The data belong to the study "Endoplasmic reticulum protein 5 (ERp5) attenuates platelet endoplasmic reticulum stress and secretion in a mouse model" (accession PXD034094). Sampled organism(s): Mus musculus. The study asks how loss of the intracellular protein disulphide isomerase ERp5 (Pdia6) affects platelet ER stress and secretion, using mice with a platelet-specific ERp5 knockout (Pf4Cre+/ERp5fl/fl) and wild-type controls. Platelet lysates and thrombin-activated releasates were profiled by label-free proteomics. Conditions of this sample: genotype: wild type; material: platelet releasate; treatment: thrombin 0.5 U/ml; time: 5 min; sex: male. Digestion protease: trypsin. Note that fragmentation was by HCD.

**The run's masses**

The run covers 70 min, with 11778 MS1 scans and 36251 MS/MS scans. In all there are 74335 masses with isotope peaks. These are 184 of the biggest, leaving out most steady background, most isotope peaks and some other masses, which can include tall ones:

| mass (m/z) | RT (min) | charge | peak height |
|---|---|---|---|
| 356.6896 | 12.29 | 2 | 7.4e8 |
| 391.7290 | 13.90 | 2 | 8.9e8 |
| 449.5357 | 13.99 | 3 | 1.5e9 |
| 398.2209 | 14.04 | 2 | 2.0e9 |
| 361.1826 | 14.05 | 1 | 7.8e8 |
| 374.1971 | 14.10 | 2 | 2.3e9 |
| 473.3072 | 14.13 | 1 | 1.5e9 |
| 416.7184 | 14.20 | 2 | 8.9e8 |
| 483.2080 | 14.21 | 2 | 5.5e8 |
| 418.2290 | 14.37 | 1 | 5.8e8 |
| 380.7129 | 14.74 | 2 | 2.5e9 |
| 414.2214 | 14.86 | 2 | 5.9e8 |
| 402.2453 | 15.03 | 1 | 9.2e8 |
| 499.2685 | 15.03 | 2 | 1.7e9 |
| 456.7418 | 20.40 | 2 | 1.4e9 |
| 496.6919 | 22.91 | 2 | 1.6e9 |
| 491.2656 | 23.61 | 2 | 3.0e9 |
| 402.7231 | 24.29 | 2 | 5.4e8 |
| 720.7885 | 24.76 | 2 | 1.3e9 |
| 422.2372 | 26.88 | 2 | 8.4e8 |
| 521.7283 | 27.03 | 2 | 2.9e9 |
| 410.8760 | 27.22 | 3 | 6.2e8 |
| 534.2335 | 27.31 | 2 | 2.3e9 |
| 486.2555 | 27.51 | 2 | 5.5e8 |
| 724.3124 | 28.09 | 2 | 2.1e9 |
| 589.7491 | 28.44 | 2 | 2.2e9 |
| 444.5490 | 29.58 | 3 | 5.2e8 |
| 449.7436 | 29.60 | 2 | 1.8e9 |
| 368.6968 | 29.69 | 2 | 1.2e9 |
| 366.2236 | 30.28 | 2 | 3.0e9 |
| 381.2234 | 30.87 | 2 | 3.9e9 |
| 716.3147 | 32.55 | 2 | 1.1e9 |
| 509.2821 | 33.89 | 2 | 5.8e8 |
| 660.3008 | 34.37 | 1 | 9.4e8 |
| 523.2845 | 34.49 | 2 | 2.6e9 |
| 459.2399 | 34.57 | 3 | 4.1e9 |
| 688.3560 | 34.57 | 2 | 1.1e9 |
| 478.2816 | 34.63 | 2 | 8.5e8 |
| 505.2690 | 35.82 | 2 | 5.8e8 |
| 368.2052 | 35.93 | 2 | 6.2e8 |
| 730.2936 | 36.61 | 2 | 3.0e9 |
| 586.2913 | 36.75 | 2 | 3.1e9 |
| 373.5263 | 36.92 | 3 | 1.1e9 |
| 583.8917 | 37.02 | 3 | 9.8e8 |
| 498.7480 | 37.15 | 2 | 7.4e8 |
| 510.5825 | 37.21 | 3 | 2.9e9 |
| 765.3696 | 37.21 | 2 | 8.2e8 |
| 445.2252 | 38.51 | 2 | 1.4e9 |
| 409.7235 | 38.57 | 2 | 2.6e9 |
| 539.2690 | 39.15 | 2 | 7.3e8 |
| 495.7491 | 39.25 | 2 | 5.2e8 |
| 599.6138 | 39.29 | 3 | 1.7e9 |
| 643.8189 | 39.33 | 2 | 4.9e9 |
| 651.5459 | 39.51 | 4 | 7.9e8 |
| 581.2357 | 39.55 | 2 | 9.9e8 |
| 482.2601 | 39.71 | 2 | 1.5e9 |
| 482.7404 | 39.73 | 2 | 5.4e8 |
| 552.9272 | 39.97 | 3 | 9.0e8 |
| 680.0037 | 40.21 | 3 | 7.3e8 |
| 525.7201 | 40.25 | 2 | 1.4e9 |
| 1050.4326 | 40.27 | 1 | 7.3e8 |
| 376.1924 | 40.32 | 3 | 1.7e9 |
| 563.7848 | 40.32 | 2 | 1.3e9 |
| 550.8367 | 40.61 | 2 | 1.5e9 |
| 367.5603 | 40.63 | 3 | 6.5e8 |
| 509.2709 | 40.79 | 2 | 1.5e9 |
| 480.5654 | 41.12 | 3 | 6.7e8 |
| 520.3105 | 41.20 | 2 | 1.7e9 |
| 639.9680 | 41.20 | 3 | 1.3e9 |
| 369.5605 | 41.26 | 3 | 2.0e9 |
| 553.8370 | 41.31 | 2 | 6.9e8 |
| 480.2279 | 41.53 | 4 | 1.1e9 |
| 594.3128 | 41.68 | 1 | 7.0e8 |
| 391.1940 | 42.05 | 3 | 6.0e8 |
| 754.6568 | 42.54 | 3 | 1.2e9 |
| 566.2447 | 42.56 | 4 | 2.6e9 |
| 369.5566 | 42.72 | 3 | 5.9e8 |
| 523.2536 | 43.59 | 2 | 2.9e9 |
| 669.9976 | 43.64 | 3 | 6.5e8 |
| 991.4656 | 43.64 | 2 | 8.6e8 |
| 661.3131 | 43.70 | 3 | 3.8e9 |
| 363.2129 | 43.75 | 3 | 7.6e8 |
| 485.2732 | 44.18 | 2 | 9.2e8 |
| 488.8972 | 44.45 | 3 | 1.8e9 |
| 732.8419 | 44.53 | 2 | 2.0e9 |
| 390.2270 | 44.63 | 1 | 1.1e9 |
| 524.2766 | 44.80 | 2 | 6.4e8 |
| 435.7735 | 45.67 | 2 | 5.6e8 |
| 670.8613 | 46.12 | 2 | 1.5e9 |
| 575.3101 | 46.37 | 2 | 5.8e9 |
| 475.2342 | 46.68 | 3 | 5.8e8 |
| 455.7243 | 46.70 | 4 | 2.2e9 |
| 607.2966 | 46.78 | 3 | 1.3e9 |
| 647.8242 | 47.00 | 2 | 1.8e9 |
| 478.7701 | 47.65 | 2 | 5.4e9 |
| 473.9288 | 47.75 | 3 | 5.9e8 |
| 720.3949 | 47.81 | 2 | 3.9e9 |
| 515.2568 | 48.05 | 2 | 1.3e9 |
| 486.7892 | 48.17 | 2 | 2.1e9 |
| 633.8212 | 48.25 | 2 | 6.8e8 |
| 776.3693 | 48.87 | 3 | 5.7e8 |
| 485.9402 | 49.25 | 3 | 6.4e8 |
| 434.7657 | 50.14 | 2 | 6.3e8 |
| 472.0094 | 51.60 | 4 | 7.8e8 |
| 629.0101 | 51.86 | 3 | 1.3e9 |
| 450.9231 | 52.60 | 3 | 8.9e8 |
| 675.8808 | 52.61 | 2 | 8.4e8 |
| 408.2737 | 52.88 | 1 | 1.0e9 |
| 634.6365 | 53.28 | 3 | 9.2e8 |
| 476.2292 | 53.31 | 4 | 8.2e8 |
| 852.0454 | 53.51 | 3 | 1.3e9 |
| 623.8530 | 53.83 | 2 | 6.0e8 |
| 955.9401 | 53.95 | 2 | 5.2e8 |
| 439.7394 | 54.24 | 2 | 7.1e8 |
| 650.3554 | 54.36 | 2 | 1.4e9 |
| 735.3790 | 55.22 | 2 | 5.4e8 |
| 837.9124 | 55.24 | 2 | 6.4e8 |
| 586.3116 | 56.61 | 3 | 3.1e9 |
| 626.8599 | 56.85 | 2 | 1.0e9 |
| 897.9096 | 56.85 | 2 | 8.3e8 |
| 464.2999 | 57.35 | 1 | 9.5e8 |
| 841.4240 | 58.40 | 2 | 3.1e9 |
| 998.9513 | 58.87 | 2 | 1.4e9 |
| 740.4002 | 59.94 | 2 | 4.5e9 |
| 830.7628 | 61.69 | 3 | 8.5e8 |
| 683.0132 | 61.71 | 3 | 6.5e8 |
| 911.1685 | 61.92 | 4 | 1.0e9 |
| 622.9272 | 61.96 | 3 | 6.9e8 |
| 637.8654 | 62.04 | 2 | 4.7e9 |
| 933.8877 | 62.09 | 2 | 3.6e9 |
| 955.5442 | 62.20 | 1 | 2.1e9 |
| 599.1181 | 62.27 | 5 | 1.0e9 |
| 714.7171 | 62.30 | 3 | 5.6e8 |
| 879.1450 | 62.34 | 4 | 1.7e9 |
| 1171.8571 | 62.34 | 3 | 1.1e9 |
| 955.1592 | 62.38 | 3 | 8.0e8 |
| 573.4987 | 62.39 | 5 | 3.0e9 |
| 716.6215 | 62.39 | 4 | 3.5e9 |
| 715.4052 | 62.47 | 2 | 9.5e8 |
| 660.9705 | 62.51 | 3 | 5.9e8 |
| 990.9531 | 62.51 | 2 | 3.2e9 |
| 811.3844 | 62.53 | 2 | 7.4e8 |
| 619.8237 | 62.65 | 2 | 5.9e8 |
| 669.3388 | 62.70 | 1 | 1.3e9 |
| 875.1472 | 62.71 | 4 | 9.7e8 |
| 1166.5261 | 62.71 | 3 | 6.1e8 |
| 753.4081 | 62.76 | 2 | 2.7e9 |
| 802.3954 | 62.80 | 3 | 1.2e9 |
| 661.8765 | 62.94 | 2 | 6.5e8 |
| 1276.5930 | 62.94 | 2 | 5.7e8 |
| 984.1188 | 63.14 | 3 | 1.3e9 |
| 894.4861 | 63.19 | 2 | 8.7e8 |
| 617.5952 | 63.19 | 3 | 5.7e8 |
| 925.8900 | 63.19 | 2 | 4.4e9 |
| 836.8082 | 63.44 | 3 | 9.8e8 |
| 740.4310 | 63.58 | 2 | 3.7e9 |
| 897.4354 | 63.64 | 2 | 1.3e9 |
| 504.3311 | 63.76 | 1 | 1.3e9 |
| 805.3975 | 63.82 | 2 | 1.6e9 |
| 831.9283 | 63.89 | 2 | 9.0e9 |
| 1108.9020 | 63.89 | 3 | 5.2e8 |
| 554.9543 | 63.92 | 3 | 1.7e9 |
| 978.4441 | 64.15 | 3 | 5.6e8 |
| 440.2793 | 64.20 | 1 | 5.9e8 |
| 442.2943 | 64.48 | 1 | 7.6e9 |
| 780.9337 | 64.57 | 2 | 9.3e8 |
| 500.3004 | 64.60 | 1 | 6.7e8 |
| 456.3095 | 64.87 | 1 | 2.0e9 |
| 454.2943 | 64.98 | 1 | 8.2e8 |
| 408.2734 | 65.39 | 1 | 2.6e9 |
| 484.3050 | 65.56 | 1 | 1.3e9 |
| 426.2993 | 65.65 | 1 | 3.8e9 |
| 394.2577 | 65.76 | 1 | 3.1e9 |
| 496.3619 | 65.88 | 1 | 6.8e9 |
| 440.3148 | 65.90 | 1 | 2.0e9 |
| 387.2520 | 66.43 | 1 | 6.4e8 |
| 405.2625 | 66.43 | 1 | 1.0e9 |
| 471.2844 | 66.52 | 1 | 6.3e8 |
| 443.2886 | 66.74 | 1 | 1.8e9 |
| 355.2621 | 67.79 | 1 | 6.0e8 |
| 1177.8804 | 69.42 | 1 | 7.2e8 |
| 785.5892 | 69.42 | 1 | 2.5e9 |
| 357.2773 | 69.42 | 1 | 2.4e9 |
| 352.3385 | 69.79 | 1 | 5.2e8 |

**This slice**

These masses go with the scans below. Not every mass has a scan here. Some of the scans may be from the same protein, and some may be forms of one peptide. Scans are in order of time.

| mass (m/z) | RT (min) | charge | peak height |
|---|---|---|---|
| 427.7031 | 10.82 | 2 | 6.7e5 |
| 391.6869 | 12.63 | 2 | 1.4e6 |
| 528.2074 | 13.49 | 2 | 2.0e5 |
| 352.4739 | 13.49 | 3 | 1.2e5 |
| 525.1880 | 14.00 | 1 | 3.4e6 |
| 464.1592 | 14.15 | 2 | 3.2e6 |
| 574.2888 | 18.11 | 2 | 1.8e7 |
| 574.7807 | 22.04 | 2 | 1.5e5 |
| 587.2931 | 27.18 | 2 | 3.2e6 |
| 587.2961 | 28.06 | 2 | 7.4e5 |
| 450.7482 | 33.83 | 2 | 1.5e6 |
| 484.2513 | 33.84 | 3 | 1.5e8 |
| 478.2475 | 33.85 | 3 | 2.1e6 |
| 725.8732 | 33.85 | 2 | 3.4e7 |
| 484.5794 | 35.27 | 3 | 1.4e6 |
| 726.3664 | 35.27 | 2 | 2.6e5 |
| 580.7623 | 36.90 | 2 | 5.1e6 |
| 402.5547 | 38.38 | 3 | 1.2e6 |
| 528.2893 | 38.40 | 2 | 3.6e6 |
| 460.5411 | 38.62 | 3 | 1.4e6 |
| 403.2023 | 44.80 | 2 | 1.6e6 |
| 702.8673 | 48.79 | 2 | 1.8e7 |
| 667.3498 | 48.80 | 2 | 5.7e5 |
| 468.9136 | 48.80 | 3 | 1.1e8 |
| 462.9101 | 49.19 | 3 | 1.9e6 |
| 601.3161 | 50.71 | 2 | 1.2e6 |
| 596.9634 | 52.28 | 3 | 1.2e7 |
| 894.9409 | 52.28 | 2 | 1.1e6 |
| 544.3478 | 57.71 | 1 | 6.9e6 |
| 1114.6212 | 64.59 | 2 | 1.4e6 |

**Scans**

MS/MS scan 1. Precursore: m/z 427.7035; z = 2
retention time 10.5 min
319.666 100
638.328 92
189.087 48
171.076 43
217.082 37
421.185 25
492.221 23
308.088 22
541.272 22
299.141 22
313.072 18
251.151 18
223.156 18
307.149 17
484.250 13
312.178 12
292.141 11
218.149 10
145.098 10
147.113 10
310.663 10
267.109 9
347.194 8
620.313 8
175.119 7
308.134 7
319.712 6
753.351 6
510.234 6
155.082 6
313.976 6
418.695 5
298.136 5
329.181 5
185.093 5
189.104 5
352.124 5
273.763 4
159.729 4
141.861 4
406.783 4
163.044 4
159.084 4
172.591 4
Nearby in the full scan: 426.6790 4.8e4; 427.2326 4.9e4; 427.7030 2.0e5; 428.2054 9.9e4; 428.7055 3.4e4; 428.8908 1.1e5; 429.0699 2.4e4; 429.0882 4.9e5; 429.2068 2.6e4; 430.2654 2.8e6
Ions assigned: 147.113 = y1; 218.149 = y2; 347.194 = y3; 484.250 = y4; 541.272 = y5; 638.328 = y6; 319.666 = y6^2; 753.351 = y7; 217.082 = b2; 329.181 = y3-H2O; 620.313 = y6-H2O; 310.663 = y6-H2O^2; 189.087 = a2; 418.695 = precursor-H2O^2; 155.082 = internal PG; 267.109 = internal HE; 292.141 = internal PGH; 421.185 = internal PGHE; 492.221 = internal PGHEA
First choice: TDPGHEAK (confidence 99%)
Source protein: Complement C3 (C3, P01027)

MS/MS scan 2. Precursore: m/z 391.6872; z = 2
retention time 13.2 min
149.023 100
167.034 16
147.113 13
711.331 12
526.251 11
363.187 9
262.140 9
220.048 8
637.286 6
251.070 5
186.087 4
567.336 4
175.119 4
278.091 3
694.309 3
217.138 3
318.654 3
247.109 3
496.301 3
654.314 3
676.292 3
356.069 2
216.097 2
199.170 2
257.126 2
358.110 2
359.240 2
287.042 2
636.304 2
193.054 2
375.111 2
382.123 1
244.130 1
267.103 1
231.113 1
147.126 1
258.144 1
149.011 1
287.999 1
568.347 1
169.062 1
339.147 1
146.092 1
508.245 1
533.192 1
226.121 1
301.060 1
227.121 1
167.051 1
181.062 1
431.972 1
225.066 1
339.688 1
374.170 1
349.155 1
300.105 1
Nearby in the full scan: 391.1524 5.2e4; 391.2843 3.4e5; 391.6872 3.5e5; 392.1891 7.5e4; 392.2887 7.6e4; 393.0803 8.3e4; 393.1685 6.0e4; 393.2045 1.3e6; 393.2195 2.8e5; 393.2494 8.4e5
Ions assigned: 147.113 = y1; 262.140 = y2; 363.187 = y3; 526.251 = y4; 654.314 = y5; 711.331 = y6; 257.126 = b3; 244.130 = y2-H2O; 508.245 = y4-H2O; 636.304 = y5-H2O; 637.286 = y5-NH3; 318.654 = y5-H2O^2; 694.309 = y6-NH3
First choice: AGQYTDK (confidence 99%)
Source protein: Complement C3 (C3, P01027)

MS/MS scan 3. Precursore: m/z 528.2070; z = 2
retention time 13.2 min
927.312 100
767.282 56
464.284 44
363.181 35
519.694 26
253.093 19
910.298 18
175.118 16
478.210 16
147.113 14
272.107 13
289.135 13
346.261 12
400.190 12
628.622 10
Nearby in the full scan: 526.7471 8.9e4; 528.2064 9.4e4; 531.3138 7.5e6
Ions assigned: 175.118 = y1; 363.181 = y3; 478.210 = y4; 767.282 = y6; 927.312 = y7; 289.135 = b2; 910.298 = y7-NH3; 272.107 = b2-NH3; 519.694 = precursor-NH3^2
First choice: KC[+57.0215]C[+57.0215]EDGMR (confidence 99%)
Source protein: Complement C3 (C3, P01027)

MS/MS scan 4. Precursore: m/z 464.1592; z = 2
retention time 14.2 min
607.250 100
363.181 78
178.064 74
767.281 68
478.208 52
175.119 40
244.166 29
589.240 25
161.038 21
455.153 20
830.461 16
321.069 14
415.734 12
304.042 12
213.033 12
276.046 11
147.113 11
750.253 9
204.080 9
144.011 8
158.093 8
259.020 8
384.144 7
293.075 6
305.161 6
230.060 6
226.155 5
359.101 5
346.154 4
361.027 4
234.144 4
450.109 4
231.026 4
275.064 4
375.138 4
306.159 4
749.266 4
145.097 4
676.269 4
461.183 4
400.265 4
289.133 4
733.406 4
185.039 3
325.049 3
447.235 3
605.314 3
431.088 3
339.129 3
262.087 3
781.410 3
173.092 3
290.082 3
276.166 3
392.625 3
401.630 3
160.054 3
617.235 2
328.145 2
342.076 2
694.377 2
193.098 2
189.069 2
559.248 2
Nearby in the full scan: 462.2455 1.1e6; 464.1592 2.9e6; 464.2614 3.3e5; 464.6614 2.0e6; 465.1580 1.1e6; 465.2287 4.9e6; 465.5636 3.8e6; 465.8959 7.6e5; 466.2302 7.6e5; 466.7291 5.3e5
Relative to scan 3, the neutral mass is about 128.10 Da lighter. Shared peaks include scan 3's y1, y3, y4 and y6.
Ions assigned: 175.119 = y1; 306.159 = y2; 363.181 = y3; 478.208 = y4; 607.250 = y5; 767.281 = y6; 384.144 = y6^2; 321.069 = b2; 450.109 = b3; 158.093 = y1-NH3; 289.133 = y2-NH3; 346.154 = y3-NH3; 461.183 = y4-NH3; 589.240 = y5-H2O; 749.266 = y6-H2O; 750.253 = y6-NH3; 375.138 = y6-H2O^2; 293.075 = a2; 455.153 = precursor-H2O^2; 189.069 = internal GM; 262.087 = internal C[+57.0215]E-CO; 290.082 = internal C[+57.0215]E
First choice: C[+57.0215]C[+57.0215]EDGMR (confidence 99%)
Source protein: Complement C3 (C3, P01027)

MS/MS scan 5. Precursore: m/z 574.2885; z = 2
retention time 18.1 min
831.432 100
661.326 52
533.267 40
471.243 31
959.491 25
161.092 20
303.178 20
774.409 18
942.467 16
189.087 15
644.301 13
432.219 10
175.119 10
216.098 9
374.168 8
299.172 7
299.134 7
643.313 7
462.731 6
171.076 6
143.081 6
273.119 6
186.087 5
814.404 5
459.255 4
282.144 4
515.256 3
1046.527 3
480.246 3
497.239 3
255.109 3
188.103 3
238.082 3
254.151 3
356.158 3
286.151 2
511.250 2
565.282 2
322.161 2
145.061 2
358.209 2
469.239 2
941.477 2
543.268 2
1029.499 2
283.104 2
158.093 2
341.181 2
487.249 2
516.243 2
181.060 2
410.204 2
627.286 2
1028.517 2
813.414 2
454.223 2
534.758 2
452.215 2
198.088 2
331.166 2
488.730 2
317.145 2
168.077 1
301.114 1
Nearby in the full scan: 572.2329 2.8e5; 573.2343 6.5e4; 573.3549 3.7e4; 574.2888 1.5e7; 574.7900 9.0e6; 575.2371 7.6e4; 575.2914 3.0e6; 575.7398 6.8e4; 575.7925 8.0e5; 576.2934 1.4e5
Ions assigned: 175.119 = y1; 303.178 = y2; 432.219 = y3; 533.267 = y4; 661.326 = y5; 331.166 = y5^2; 774.409 = y6; 831.432 = y7; 959.491 = y8; 480.246 = y8^2; 1046.527 = y9; 189.087 = b2; 317.145 = b3; 374.168 = b4; 487.249 = b5; 158.093 = y1-NH3; 286.151 = y2-NH3; 515.256 = y4-H2O; 516.243 = y4-NH3; 643.313 = y5-H2O; 644.301 = y5-NH3; 322.161 = y5-H2O^2; 813.414 = y7-H2O; 814.404 = y7-NH3; 941.477 = y8-H2O; 942.467 = y8-NH3; 471.243 = y8-H2O^2; 1028.517 = y9-H2O; 1029.499 = y9-NH3; 171.076 = b2-H2O; 299.134 = b3-H2O; 356.158 = b4-H2O; 469.239 = b5-H2O; 161.092 = a2; 459.255 = a5; 565.282 = precursor-H2O^2; 186.087 = internal QG; 188.103 = internal SQ-CO; 198.088 = internal SQ-H2O; 216.098 = internal SQ; 255.109 = internal SQG-H2O; 273.119 = internal SQG; 299.172 = internal QGL
First choice: TSQGLQTEQR (confidence 99%)
Source protein: Complement C3 (C3, P01027)

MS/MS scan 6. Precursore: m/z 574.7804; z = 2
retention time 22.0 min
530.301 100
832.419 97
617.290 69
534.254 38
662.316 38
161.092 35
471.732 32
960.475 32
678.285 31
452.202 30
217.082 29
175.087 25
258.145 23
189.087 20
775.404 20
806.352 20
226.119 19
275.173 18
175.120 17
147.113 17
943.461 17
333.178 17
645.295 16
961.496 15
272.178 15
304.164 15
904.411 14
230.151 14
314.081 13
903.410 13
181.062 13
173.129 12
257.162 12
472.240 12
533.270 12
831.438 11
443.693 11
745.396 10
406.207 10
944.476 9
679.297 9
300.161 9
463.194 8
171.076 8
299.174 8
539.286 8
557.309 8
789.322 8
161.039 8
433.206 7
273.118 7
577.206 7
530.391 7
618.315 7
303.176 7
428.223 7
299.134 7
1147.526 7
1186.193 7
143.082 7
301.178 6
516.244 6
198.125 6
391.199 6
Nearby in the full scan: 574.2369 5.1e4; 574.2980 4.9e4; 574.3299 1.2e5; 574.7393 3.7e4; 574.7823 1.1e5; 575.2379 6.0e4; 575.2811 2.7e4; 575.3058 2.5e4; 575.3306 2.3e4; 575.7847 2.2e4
Compared with scan 5, the neutral mass is about 0.98 Da heavier. Recurring here: scan 5's b2 and y1. Shifted by that mass: scan 5's y2 to 304.164, y3 to 433.206, y4 to 534.254, y5 to 662.316, y6 to 775.404.
Ions assigned: 175.120 = y1; 304.164 = y2; 433.206 = y3; 534.254 = y4; 662.316 = y5; 775.404 = y6; 832.419 = y7; 960.475 = y8; 189.087 = b2; 516.244 = y4-H2O; 645.295 = y5-NH3; 943.461 = y8-NH3; 471.732 = y8-H2O^2; 171.076 = b2-H2O; 299.134 = b3-H2O; 161.092 = a2; 273.118 = internal SQG; 299.174 = internal QGL; 472.240 = internal LQTE
First choice: TSQGLQTEQ[+0.9840]R (confidence 98%)
Source protein: Complement C3 (C3, P01027)

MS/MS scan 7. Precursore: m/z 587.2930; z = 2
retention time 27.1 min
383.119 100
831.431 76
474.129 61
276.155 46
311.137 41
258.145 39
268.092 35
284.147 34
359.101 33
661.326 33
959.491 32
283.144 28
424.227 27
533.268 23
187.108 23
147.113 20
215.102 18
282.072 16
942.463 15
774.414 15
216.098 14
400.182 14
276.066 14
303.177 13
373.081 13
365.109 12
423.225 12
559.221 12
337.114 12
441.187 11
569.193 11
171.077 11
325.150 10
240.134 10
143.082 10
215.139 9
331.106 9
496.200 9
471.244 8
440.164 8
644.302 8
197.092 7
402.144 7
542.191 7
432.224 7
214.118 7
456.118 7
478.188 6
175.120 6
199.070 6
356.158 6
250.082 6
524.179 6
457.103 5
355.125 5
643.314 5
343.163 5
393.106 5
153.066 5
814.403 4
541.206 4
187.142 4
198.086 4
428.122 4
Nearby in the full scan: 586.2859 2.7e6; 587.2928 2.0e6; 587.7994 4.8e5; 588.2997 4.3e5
Compared with scan 5, the neutral mass is about 26.01 Da heavier. Recurring here: that scan's y1, y2, y3, y4, y5, y6, y7 and y8. Moved by the same mass: scan 5's b2 to 215.102, b3 to 343.163, b4 to 400.182.
Ions assigned: 175.120 = y1; 303.177 = y2; 432.224 = y3; 533.268 = y4; 661.326 = y5; 774.414 = y6; 831.431 = y7; 959.491 = y8; 215.102 = b2; 343.163 = b3; 400.182 = b4; 643.314 = y5-H2O; 644.302 = y5-NH3; 814.403 = y7-NH3; 942.463 = y8-NH3; 471.244 = y8-H2O^2; 197.092 = b2-H2O; 325.150 = b3-H2O; 187.108 = a2
First choice: [+26.0157]-TSQGLQTEQR (confidence 85%)
Source protein: Complement C3 (C3, P01027)

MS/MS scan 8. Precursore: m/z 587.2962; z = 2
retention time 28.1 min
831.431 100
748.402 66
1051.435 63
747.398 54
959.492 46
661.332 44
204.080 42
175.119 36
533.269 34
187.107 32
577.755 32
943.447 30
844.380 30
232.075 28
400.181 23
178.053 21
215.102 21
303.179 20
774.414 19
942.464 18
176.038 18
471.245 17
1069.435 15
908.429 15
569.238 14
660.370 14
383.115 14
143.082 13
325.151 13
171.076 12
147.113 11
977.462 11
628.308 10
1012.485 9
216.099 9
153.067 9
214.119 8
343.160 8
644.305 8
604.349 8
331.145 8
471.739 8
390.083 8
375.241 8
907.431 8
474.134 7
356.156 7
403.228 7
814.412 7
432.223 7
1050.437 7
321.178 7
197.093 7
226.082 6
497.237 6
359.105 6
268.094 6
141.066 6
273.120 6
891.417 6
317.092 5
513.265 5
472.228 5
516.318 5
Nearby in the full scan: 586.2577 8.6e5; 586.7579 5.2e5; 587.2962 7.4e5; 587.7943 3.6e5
The same precursor as scan 7. The peaks in common include scan 7's y1, y2, y3, y4, y5, y6, y7 and y8.
Ions assigned: 175.119 = y1; 303.179 = y2; 432.223 = y3; 533.269 = y4; 661.332 = y5; 774.414 = y6; 831.431 = y7; 959.492 = y8; 215.102 = b2; 343.160 = b3; 400.181 = b4; 513.265 = b5; 644.305 = y5-NH3; 814.412 = y7-NH3; 942.464 = y8-NH3; 471.245 = y8-H2O^2; 471.739 = y8-NH3^2; 197.093 = b2-H2O; 325.151 = b3-H2O; 187.107 = a2; 216.099 = internal SQ; 273.120 = internal SQG
First choice: [+26.0157]-TSQGLQTEQR (confidence 85%)
Source protein: Complement C3 (C3, P01027)

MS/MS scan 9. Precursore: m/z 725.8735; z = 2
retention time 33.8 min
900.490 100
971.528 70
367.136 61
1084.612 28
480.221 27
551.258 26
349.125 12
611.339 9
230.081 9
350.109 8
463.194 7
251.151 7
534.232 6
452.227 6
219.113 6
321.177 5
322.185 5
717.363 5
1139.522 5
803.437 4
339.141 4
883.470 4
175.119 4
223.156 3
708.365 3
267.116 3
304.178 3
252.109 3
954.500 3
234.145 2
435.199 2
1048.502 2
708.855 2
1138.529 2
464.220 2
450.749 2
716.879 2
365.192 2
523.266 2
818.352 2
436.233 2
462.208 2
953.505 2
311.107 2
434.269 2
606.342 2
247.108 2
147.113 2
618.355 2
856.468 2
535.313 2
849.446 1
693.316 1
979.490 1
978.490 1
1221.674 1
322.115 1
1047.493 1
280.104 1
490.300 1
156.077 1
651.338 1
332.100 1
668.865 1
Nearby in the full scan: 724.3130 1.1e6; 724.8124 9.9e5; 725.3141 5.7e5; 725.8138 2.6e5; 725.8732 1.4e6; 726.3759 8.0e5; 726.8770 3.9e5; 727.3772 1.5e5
Ions assigned: 175.119 = y1; 490.300 = y4; 618.355 = y5; 803.437 = y7; 900.490 = y8; 450.749 = y8^2; 971.528 = y9; 1084.612 = y10; 1221.674 = y11; 611.339 = y11^2; 367.136 = b3; 480.221 = b4; 551.258 = b5; 883.470 = y8-NH3; 954.500 = y9-NH3; 349.125 = b3-H2O; 350.109 = b3-NH3; 462.208 = b4-H2O; 463.194 = b4-NH3; 534.232 = b5-NH3; 339.141 = a3; 452.227 = a4; 523.266 = a5; 717.363 = precursor-NH3^2; 223.156 = internal HL-CO; 251.151 = internal HL; 252.109 = internal NH; 322.185 = internal HLA; 365.192 = internal NHL; 436.233 = internal NHLA
First choice: DNHLAPGQQTTLR (confidence 99%)
Source protein: Complement C3 (C3, P01027)

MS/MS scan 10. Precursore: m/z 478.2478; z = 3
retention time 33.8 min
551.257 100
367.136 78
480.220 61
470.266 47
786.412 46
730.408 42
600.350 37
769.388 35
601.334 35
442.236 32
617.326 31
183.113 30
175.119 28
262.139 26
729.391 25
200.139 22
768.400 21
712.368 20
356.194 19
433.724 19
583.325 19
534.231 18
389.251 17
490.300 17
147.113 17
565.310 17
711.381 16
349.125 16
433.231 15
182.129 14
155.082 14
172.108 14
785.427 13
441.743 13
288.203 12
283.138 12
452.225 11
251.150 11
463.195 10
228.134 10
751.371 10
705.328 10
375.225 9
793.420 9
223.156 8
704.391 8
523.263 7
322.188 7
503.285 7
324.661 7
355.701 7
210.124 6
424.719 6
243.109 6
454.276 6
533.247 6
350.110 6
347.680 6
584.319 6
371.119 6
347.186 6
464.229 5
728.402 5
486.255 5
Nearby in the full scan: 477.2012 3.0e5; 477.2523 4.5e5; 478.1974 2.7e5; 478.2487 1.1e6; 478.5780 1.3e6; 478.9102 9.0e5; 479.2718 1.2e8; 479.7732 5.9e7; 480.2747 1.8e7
Compared with scan 9, this peptide measures about 18.01 Da lighter. Shared peaks include scan 9's b3, b4, b5 and y1. Shifted by that mass, divided by the ion's charge: scan 9's y5 to 600.350, y7 to 785.427, y8^2 to 441.743.
Ions assigned: 175.119 = y1; 288.203 = y2; 389.251 = y3; 600.350 = y5; 728.402 = y6; 785.427 = y7; 441.743 = y8^2; 367.136 = b3; 480.220 = b4; 551.257 = b5; 324.661 = b6^2; 705.328 = b7; 454.276 = y4-H2O; 228.134 = y4-NH3^2; 583.325 = y5-NH3; 711.381 = y6-NH3; 355.701 = y6-H2O^2; 356.194 = y6-NH3^2; 768.400 = y7-NH3; 433.231 = y8-NH3^2; 349.125 = b3-H2O; 350.110 = b3-NH3; 463.195 = b4-NH3; 533.247 = b5-H2O; 534.231 = b5-NH3; 452.225 = a4; 523.263 = a5; 155.082 = internal PG; 223.156 = internal HL-CO; 251.150 = internal HL; 283.138 = internal PGQ; 322.188 = internal HLA
First choice: DNHLAPGQQT[-18.0106]TLR (confidence 70%)
Source protein: Complement C3 (C3, P01027), if the peptide is right

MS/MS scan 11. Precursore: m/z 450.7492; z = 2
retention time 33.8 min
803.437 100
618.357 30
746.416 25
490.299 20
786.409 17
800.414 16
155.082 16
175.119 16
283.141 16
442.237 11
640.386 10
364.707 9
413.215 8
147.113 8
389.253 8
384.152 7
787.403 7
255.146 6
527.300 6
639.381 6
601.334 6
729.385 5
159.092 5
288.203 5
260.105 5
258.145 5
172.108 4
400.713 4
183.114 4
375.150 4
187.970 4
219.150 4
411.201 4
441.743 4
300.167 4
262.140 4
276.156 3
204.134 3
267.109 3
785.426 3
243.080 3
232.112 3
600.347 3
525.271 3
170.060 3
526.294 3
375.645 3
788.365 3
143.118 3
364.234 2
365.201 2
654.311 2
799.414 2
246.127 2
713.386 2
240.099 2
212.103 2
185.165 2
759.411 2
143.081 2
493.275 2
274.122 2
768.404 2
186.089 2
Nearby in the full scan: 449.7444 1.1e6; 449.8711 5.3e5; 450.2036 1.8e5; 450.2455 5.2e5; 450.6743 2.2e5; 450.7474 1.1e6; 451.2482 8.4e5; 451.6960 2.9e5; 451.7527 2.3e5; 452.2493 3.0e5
Relative to scan 9, the neutral mass is about 550.25 Da lighter. The two peak together, so the shorter may have broken off the longer in the ion source. The peaks in common include that scan's y1, y4, y5 and y7.
Ions assigned: 175.119 = y1; 288.203 = y2; 389.253 = y3; 490.299 = y4; 618.357 = y5; 746.416 = y6; 803.437 = y7; 155.082 = b2; 283.141 = b3; 411.201 = b4; 600.347 = y5-H2O; 601.334 = y5-NH3; 729.385 = y6-NH3; 364.707 = y6-H2O^2; 365.201 = y6-NH3^2; 785.426 = y7-H2O; 786.409 = y7-NH3; 255.146 = a3; 441.743 = precursor-H2O^2; 442.237 = precursor-NH3^2; 186.089 = internal GQ
First choice: PGQQTTLR (confidence 99%)
Source protein: Complement C3 (C3, P01027)

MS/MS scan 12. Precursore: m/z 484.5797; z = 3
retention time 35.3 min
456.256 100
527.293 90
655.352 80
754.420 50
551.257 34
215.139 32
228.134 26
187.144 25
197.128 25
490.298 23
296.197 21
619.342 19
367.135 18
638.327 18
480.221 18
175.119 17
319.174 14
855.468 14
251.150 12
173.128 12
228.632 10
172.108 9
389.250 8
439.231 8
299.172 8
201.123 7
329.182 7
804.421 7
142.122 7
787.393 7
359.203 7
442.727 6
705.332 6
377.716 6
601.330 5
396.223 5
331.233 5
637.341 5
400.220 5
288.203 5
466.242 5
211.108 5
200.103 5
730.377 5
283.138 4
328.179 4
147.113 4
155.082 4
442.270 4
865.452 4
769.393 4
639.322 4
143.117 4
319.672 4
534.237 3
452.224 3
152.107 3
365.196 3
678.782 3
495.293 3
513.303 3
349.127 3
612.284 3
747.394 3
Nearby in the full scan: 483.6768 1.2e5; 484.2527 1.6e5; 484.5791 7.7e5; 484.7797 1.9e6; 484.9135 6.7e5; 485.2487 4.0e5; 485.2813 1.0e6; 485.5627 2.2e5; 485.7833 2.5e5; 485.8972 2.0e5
Compared with scan 9, the neutral mass is about 0.98 Da heavier. Shared peaks include scan 9's b3, b4, b5, y1 and y4. Shifted by that mass: scan 9's y5 to 619.342, y7 to 804.421.
Ions assigned: 175.119 = y1; 288.203 = y2; 389.250 = y3; 490.298 = y4; 619.342 = y5; 747.394 = y6; 804.421 = y7; 367.135 = b3; 480.221 = b4; 551.257 = b5; 705.332 = b7; 601.330 = y5-H2O; 730.377 = y6-NH3; 365.196 = y6-H2O^2; 787.393 = y7-NH3; 442.727 = y8-NH3^2; 349.127 = b3-H2O; 452.224 = a4; 283.138 = internal PGQ
First choice: DNHLAPGQQ[+0.9840]TTLR (confidence 99%)
Source protein: Complement C3 (C3, P01027)

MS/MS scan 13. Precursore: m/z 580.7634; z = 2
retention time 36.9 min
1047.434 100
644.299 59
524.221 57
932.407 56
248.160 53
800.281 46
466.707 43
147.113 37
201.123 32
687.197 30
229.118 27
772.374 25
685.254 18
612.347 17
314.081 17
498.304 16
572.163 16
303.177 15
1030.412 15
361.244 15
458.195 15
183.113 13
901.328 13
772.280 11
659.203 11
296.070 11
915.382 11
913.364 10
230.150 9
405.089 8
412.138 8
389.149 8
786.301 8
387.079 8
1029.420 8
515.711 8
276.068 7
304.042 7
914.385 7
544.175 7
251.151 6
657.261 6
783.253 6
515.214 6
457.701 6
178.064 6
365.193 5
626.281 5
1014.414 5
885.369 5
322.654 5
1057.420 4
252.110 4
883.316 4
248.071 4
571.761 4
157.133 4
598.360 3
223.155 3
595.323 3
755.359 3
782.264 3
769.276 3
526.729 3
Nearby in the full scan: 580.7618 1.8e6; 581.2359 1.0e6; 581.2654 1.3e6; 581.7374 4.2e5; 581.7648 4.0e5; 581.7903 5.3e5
Ions assigned: 147.113 = y1; 248.160 = y2; 361.244 = y3; 498.304 = y4; 612.347 = y5; 772.374 = y6; 932.407 = y7; 466.707 = y7^2; 1047.434 = y8; 524.221 = y8^2; 229.118 = b2; 389.149 = b3; 800.281 = b6; 913.364 = b7; 1014.414 = b8; 230.150 = y2-H2O; 595.323 = y5-NH3; 915.382 = y7-NH3; 457.701 = y7-H2O^2; 458.195 = y7-NH3^2; 1029.420 = y8-H2O; 1030.412 = y8-NH3; 515.214 = y8-H2O^2; 515.711 = y8-NH3^2; 782.264 = b6-H2O; 783.253 = b6-NH3; 201.123 = a2; 885.369 = a7; 571.761 = precursor-H2O^2; 223.155 = internal HI-CO; 251.151 = internal HI; 252.110 = internal NH; 365.193 = internal NHI; 412.138 = internal C[+57.0215]NH
First choice: IDC[+57.0215]C[+57.0215]NHITK (confidence 99%)
Source protein: Complement C3 (C3, P01027)

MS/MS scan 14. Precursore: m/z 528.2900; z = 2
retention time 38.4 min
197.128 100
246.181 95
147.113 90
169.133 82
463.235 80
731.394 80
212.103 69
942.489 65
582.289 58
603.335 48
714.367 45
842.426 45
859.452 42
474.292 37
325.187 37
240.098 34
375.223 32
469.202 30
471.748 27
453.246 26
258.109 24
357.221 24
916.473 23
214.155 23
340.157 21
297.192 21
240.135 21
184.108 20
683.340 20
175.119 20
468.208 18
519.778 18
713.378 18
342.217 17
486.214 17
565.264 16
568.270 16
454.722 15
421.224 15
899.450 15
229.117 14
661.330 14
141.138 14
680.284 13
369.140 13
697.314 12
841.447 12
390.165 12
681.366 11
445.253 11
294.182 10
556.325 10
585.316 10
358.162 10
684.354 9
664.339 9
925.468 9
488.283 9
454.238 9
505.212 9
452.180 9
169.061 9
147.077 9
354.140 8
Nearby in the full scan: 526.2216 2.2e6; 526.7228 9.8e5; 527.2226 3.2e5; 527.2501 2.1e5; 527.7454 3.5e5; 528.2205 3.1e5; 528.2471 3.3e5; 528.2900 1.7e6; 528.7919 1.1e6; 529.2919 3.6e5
Ions assigned: 147.113 = y1; 246.181 = y2; 375.223 = y3; 474.292 = y4; 603.335 = y5; 731.394 = y6; 859.452 = y7; 916.473 = y8; 197.128 = b2; 325.187 = b3; 453.246 = b4; 582.289 = b5; 713.378 = y6-H2O; 714.367 = y6-NH3; 841.447 = y7-H2O; 842.426 = y7-NH3; 421.224 = y7-H2O^2; 899.450 = y8-NH3; 565.264 = b5-NH3; 169.133 = a2; 297.192 = a3; 519.778 = precursor-NH3^2; 229.117 = internal EV; 240.098 = internal QE-H2O; 258.109 = internal QE; 358.162 = internal EVE
First choice: [+26.0157]-IGQQEVEVK (confidence 90%)
Source protein: Complement C3 (C3, P01027)

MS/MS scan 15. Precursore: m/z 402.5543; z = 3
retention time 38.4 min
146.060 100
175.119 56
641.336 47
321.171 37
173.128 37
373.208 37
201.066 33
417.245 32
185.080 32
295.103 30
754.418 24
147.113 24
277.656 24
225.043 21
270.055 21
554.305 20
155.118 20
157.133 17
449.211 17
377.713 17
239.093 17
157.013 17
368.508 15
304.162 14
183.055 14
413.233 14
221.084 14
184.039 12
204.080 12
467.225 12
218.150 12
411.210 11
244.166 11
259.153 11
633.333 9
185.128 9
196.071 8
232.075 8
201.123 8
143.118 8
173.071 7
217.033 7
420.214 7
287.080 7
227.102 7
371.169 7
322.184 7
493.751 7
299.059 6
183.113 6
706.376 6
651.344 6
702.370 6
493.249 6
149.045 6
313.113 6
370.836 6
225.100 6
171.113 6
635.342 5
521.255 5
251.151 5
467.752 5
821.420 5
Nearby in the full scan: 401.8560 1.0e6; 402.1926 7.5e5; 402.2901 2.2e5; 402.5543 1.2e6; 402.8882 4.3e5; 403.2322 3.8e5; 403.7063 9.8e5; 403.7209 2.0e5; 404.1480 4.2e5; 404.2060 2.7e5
Ions assigned: no ion series assigned
First choice: no peptide assigned

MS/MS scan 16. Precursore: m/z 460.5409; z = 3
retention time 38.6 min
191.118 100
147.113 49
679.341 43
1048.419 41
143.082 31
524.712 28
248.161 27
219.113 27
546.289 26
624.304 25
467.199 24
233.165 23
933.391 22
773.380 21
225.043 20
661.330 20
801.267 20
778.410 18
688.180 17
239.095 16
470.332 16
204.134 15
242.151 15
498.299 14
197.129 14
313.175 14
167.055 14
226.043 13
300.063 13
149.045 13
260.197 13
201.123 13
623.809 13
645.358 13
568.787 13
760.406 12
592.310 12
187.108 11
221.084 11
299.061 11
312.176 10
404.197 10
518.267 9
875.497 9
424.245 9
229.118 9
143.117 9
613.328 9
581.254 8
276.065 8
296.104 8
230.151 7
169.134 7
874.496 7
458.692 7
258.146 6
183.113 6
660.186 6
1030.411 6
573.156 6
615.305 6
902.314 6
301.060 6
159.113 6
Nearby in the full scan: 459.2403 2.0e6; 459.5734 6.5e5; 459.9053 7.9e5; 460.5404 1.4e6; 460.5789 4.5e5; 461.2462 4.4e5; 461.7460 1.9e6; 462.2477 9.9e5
Against scan 13, the neutral mass is about 219.09 Da heavier. Shared peaks include scan 13's y1, y2 and y4.
Ions assigned: 147.113 = y1; 248.161 = y2; 498.299 = y4; 613.328 = y5; 933.391 = y7; 467.199 = y7^2; 1048.419 = y8; 524.712 = y8^2; 581.254 = y9^2; 219.113 = b2; 230.151 = y2-H2O; 1030.411 = y8-H2O; 191.118 = a2; 573.156 = internal C[+57.0215]C[+57.0215]N[+0.9840]H
First choice: AFIDC[+57.0215]C[+57.0215]N[+0.9840]HITK (confidence 99%)
Source protein: Complement C3 (C3, P01027)

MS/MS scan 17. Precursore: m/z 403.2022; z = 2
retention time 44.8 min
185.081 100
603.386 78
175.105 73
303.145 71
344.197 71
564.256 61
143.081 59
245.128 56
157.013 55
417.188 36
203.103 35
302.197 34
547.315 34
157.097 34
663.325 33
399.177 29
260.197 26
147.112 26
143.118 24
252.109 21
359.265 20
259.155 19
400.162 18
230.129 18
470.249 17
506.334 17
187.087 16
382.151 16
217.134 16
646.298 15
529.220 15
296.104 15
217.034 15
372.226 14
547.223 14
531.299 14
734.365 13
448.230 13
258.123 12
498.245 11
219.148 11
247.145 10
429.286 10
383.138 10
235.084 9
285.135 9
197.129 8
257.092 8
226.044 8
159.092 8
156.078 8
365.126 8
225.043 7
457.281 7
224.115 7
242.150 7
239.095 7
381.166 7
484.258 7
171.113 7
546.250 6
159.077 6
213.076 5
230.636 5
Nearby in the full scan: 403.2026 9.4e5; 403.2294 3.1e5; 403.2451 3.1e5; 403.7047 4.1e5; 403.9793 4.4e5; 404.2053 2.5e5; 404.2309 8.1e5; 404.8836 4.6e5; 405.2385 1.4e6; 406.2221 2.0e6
Ions assigned: 303.145 = y2; 417.188 = y3; 564.256 = y4; 663.325 = y5; 734.365 = y6; 143.081 = b2; 242.150 = b3; 285.135 = y2-H2O; 399.177 = y3-H2O; 400.162 = y3-NH3; 546.250 = y4-H2O; 646.298 = y5-NH3; 498.245 = internal VFNH
First choice: AAVFNHF (confidence 99%)
Source protein: Complement C3 (C3, P01027)

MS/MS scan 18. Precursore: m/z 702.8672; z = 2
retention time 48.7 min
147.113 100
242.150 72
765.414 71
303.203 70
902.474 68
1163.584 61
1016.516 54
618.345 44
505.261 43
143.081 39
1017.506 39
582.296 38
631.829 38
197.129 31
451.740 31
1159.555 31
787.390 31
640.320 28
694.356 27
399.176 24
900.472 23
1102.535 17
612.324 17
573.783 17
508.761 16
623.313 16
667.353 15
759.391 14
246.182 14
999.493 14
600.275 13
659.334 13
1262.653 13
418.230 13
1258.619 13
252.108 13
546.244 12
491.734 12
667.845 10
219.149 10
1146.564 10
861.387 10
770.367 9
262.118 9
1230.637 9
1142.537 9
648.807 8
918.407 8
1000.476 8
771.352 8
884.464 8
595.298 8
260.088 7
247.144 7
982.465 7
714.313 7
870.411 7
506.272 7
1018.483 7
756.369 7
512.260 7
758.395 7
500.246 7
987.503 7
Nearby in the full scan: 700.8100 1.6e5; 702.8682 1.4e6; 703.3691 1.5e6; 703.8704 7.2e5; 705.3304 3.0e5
Relative to scan 17, the neutral mass is about 599.33 Da heavier. Recurring here: that scan's b2 and b3. Shifted by that mass: scan 17's y2 to 902.474 (y8 here), y3 to 1016.516 (y9 here), y4 to 1163.584 (y10 here), y5 to 1262.653 (y11 here).
Ions assigned: 147.113 = y1; 246.182 = y2; 303.203 = y3; 418.230 = y4; 505.261 = y5; 618.345 = y6; 765.414 = y7; 902.474 = y8; 451.740 = y8^2; 1016.516 = y9; 508.761 = y9^2; 1163.584 = y10; 582.296 = y10^2; 1262.653 = y11; 631.829 = y11^2; 667.353 = y12^2; 143.081 = b2; 242.150 = b3; 640.320 = b6; 787.390 = b7; 900.472 = b8; 987.503 = b9; 1102.535 = b10; 1159.555 = b11; 1258.619 = b12; 884.464 = y8-H2O; 999.493 = y9-NH3; 500.246 = y9-NH3^2; 1146.564 = y10-NH3; 573.783 = y10-NH3^2; 623.313 = y11-NH3^2; 770.367 = b7-NH3; 612.324 = a6; 759.391 = a7; 694.356 = precursor-NH3^2; 219.149 = internal VF-CO; 247.144 = internal VF; 252.108 = internal NH; 260.088 = internal SDG; 262.118 = internal FN; 399.176 = internal FNH; 512.260 = internal NHFI; 546.244 = internal FNHF
First choice: AAVFNHFISDGVK (confidence 99%)
Source protein: Complement C3 (C3, P01027)

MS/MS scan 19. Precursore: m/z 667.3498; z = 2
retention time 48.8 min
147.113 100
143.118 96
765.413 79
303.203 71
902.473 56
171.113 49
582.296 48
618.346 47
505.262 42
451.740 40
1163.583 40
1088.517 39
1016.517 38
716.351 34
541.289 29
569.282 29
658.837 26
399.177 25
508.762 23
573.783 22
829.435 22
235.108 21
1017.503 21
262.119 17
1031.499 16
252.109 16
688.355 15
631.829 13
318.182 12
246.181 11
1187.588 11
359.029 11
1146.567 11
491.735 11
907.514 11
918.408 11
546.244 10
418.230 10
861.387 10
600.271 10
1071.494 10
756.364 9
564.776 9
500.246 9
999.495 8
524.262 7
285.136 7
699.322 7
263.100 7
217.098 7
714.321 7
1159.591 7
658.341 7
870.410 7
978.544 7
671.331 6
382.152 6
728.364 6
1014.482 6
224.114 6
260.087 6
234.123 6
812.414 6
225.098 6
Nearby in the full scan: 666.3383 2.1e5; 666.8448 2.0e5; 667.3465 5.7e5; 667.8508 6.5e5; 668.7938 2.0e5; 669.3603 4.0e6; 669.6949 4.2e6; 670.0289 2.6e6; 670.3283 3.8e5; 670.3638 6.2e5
Relative to scan 18, this peptide measures about 71.03 Da lighter. Shared peaks include that scan's y7, y8, y8^2, y9, y9^2, y10, y10^2 and y11^2. Moved by the same mass: that scan's b3 to 171.113 (b2 here), b6 to 569.282 (b5 here), b7 to 716.351 (b6 here), b8 to 829.435 (b7 here), b10 to 1031.499 (b9 here).
Ions assigned: 147.113 = y1; 246.181 = y2; 303.203 = y3; 418.230 = y4; 505.262 = y5; 618.346 = y6; 765.413 = y7; 902.473 = y8; 451.740 = y8^2; 1016.517 = y9; 508.762 = y9^2; 1163.583 = y10; 582.296 = y10^2; 631.829 = y11^2; 171.113 = b2; 318.182 = b3; 569.282 = b5; 716.351 = b6; 829.435 = b7; 1031.499 = b9; 1088.517 = b10; 1187.588 = b11; 999.495 = y9-NH3; 500.246 = y9-NH3^2; 1146.567 = y10-NH3; 573.783 = y10-NH3^2; 699.322 = b6-NH3; 812.414 = b7-NH3; 1071.494 = b10-NH3; 143.118 = a2; 541.289 = a5; 688.355 = a6; 1159.591 = a11; 658.341 = precursor-H2O^2; 658.837 = precursor-NH3^2; 224.114 = internal NH-CO; 234.123 = internal FN-CO; 252.109 = internal NH; 260.087 = internal SDG; 262.119 = internal FN; 285.136 = internal HF; 399.177 = internal FNH; 546.244 = internal FNHF
First choice: AVFNHFISDGVK (confidence 99%)
Source protein: Complement C3 (C3, P01027)

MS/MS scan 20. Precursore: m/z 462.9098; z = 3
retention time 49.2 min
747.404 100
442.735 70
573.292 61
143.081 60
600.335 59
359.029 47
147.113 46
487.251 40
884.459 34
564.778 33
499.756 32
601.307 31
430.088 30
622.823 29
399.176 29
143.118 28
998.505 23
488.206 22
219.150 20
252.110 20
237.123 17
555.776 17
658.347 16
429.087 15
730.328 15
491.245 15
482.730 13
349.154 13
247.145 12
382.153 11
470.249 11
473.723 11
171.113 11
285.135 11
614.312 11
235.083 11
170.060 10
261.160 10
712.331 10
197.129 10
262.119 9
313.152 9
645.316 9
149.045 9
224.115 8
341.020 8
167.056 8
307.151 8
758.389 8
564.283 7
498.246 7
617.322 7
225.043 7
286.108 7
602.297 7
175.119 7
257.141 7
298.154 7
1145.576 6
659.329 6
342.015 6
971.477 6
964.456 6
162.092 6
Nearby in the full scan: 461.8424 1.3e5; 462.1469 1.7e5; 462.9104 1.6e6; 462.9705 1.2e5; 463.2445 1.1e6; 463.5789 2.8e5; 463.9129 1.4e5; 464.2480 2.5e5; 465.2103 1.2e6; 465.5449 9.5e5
Compared with scan 18, the neutral mass is about 18.01 Da lighter. The peaks in common include that scan's b2 and y1. Shifted by that mass, divided by the ion's charge: scan 18's y5 to 487.251, y6 to 600.335, y7 to 747.404, y8 to 884.459, y8^2 to 442.735.
Ions assigned: 147.113 = y1; 487.251 = y5; 600.335 = y6; 747.404 = y7; 884.459 = y8; 442.735 = y8^2; 998.505 = y9; 499.756 = y9^2; 1145.576 = y10; 573.292 = y10^2; 622.823 = y11^2; 658.347 = y12^2; 143.081 = b2; 491.245 = y9-NH3^2; 564.283 = y10-H2O^2; 564.778 = y10-NH3^2; 614.312 = y11-NH3^2; 143.118 = internal AV-CO; 171.113 = internal AV; 219.150 = internal VF-CO; 224.115 = internal NH-CO; 247.145 = internal VF; 252.110 = internal NH; 257.141 = internal HF-CO; 261.160 = internal FI; 262.119 = internal FN; 285.135 = internal HF; 399.176 = internal FNH; 498.246 = internal VFNH
First choice: AAVFNHFISD[-18.0106]GVK (confidence 50%); AAVFNHFIS[-18.0106]DGVK (confidence 35%)
Source protein: Complement C3 (C3, P01027)

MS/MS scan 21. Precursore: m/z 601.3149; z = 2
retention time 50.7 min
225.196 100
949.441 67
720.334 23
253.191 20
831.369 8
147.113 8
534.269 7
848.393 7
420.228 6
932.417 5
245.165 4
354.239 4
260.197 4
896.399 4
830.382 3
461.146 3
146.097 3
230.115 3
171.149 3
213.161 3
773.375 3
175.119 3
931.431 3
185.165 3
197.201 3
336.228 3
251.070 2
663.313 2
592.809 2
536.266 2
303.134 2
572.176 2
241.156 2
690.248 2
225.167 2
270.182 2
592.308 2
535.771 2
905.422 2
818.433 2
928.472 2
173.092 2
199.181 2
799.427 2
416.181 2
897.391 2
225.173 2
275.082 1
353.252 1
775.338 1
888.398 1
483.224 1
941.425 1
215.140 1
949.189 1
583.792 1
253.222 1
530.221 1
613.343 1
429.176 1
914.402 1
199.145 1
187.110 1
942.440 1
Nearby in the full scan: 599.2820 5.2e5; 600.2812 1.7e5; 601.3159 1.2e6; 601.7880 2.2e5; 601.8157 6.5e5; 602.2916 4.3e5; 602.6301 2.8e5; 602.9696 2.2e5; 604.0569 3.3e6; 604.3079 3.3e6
Ions assigned: 147.113 = y1; 260.197 = y2; 420.228 = y3; 534.269 = y4; 663.313 = y5; 720.334 = y6; 848.393 = y7; 949.441 = y8; 253.191 = b2; 354.239 = b3; 942.440 = b8; 830.382 = y7-H2O; 831.369 = y7-NH3; 931.431 = y8-H2O; 932.417 = y8-NH3; 336.228 = b3-H2O; 225.196 = a2; 592.308 = precursor-H2O^2; 215.140 = internal IT; 230.115 = internal TQ; 275.082 = internal NC[+57.0215]; 416.181 = internal TQGE; 429.176 = internal QGEN; 461.146 = internal GENC[+57.0215]; 592.809 = precursor-H2O^2+i
First choice: [+26.0157]-LITQGENC[+57.0215]IK (confidence 70%)
Source protein: Complement C3 (C3, P01027), if the peptide is right

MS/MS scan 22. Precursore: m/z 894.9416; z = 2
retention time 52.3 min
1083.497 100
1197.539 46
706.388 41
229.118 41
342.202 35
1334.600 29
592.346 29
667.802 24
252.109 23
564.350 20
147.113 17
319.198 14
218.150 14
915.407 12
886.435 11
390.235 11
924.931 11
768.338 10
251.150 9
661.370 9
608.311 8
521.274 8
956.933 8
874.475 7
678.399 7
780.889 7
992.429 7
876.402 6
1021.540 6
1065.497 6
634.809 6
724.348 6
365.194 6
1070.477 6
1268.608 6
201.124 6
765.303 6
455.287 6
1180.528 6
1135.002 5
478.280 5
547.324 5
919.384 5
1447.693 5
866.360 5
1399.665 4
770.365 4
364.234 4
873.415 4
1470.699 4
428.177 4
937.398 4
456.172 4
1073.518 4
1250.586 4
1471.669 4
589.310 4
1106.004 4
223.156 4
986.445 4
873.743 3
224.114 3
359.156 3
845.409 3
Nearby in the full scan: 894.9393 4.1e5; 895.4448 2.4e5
Ions assigned: 147.113 = y1; 218.150 = y2; 319.198 = y3; 390.235 = y4; 521.274 = y5; 608.311 = y6; 768.338 = y7; 915.407 = y8; 986.445 = y9; 1083.497 = y10; 1197.539 = y11; 1334.600 = y12; 667.802 = y12^2; 1447.693 = y13; 724.348 = y13^2; 780.889 = y14^2; 845.409 = y15^2; 229.118 = b2; 342.202 = b3; 455.287 = b4; 592.346 = b5; 706.388 = b6; 874.475 = b8; 1021.540 = b9; 1268.608 = b11; 634.809 = b11^2; 1470.699 = b13; 201.124 = a2; 564.350 = a5; 886.435 = precursor-NH3^2; 223.156 = internal LH-CO; 224.114 = internal HN-CO; 251.150 = internal LH; 252.109 = internal HN; 364.234 = internal LLH; 365.194 = internal LHN; 478.280 = internal LLHN
First choice: VELLHNPAFC[+57.0215]SMATAK (confidence 99%)
Source protein: Complement C3 (C3, P01027)

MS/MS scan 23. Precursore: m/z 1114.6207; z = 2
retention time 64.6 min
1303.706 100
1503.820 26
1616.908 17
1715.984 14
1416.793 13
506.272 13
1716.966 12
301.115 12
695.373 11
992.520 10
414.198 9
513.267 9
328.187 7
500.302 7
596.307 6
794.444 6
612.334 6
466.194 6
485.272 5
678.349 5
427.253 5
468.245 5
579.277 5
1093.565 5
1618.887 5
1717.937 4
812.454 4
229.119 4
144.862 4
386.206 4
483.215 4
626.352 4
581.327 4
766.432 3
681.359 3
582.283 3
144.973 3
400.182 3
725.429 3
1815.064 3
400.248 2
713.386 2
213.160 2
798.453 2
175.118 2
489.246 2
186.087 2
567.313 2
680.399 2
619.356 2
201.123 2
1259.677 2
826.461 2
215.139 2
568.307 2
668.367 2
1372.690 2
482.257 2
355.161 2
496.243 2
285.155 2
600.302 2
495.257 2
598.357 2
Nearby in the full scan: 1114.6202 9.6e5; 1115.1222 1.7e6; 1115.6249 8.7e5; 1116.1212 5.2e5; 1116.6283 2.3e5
Ions assigned: 175.118 = y1; 506.272 = y4; 619.356 = y5; 766.432 = y6; 992.520 = y8; 1093.565 = y9; 1303.706 = y11; 1416.793 = y12; 1503.820 = y13; 1616.908 = y14; 1715.984 = y15; 1815.064 = y16; 186.087 = b2; 301.115 = b3; 414.198 = b4; 513.267 = b5; 612.334 = b6; 725.429 = b7; 812.454 = b8; 489.246 = y4-NH3; 495.257 = b5-H2O; 496.243 = b5-NH3; 794.444 = b8-H2O; 386.206 = a4; 485.272 = a5; 201.123 = internal LS; 213.160 = internal LV; 215.139 = internal IT; 229.119 = internal DL; 328.187 = internal DLV; 427.253 = internal DLVV
First choice: GQDLVVLSLPITPEFIPSFR (confidence 99%)
Source protein: Complement C3 (C3, P01027)

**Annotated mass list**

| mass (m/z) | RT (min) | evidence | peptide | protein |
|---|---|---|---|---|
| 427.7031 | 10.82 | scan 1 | TDPGHEAK | C3 |
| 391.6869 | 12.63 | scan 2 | AGQYTDK | C3 |
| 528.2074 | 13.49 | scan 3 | KC[+57.0215]C[+57.0215]EDGMR | C3 |
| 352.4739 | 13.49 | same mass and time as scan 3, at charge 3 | KC[+57.0215]C[+57.0215]EDGMR | C3 |
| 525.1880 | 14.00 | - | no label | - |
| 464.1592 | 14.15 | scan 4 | C[+57.0215]C[+57.0215]EDGMR | C3 |
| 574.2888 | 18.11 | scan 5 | TSQGLQTEQR | C3 |
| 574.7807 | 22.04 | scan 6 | TSQGLQTEQ[+0.9840]R | C3 |
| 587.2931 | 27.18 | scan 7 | [+26.0157]-TSQGLQTEQR | C3 |
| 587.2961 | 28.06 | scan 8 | [+26.0157]-TSQGLQTEQR | C3 |
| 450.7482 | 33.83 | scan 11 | PGQQTTLR | C3 |
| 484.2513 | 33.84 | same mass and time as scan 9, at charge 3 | DNHLAPGQQTTLR | C3 |
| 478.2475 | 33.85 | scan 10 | DNHLAPGQQT[-18.0106]TLR (uncertain) | C3, if the peptide is right |
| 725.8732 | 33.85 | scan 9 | DNHLAPGQQTTLR | C3 |
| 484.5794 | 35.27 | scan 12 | DNHLAPGQQ[+0.9840]TTLR | C3 |
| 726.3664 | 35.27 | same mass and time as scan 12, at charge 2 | DNHLAPGQQ[+0.9840]TTLR | C3 |
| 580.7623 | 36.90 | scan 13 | IDC[+57.0215]C[+57.0215]NHITK | C3 |
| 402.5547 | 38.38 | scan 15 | no label | - |
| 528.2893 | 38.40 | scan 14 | [+26.0157]-IGQQEVEVK | C3 |
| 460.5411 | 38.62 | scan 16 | AFIDC[+57.0215]C[+57.0215]N[+0.9840]HITK | C3 |
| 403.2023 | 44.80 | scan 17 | AAVFNHF | C3 |
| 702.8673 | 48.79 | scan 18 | AAVFNHFISDGVK | C3 |
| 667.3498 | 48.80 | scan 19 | AVFNHFISDGVK | C3 |
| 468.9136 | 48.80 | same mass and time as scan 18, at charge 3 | AAVFNHFISDGVK | C3 |
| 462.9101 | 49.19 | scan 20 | AAVFNHFISD[-18.0106]GVK (site uncertain) | C3 |
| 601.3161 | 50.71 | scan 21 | [+26.0157]-LITQGENC[+57.0215]IK (uncertain) | C3, if the peptide is right |
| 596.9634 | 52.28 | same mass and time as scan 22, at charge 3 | VELLHNPAFC[+57.0215]SMATAK | C3 |
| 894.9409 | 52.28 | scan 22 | VELLHNPAFC[+57.0215]SMATAK | C3 |
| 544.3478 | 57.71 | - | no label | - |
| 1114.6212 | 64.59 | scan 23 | GQDLVVLSLPITPEFIPSFR | C3 |

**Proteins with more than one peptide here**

- Scans 1, 2, 3, 4, 5, 6, 7, 8, 9, 11, 12, 13, 14, 16, 17, 18, 19, 20, 22 and 23: 15 peptides of Complement C3 (C3, P01027). These scans cover residues 479-486, 511-530, 571-583, 647-656, 682-688, 692-699, 723-733, 864-879 and 905-926 of its 1663 residues. Scans 10 and 21 may belong here too.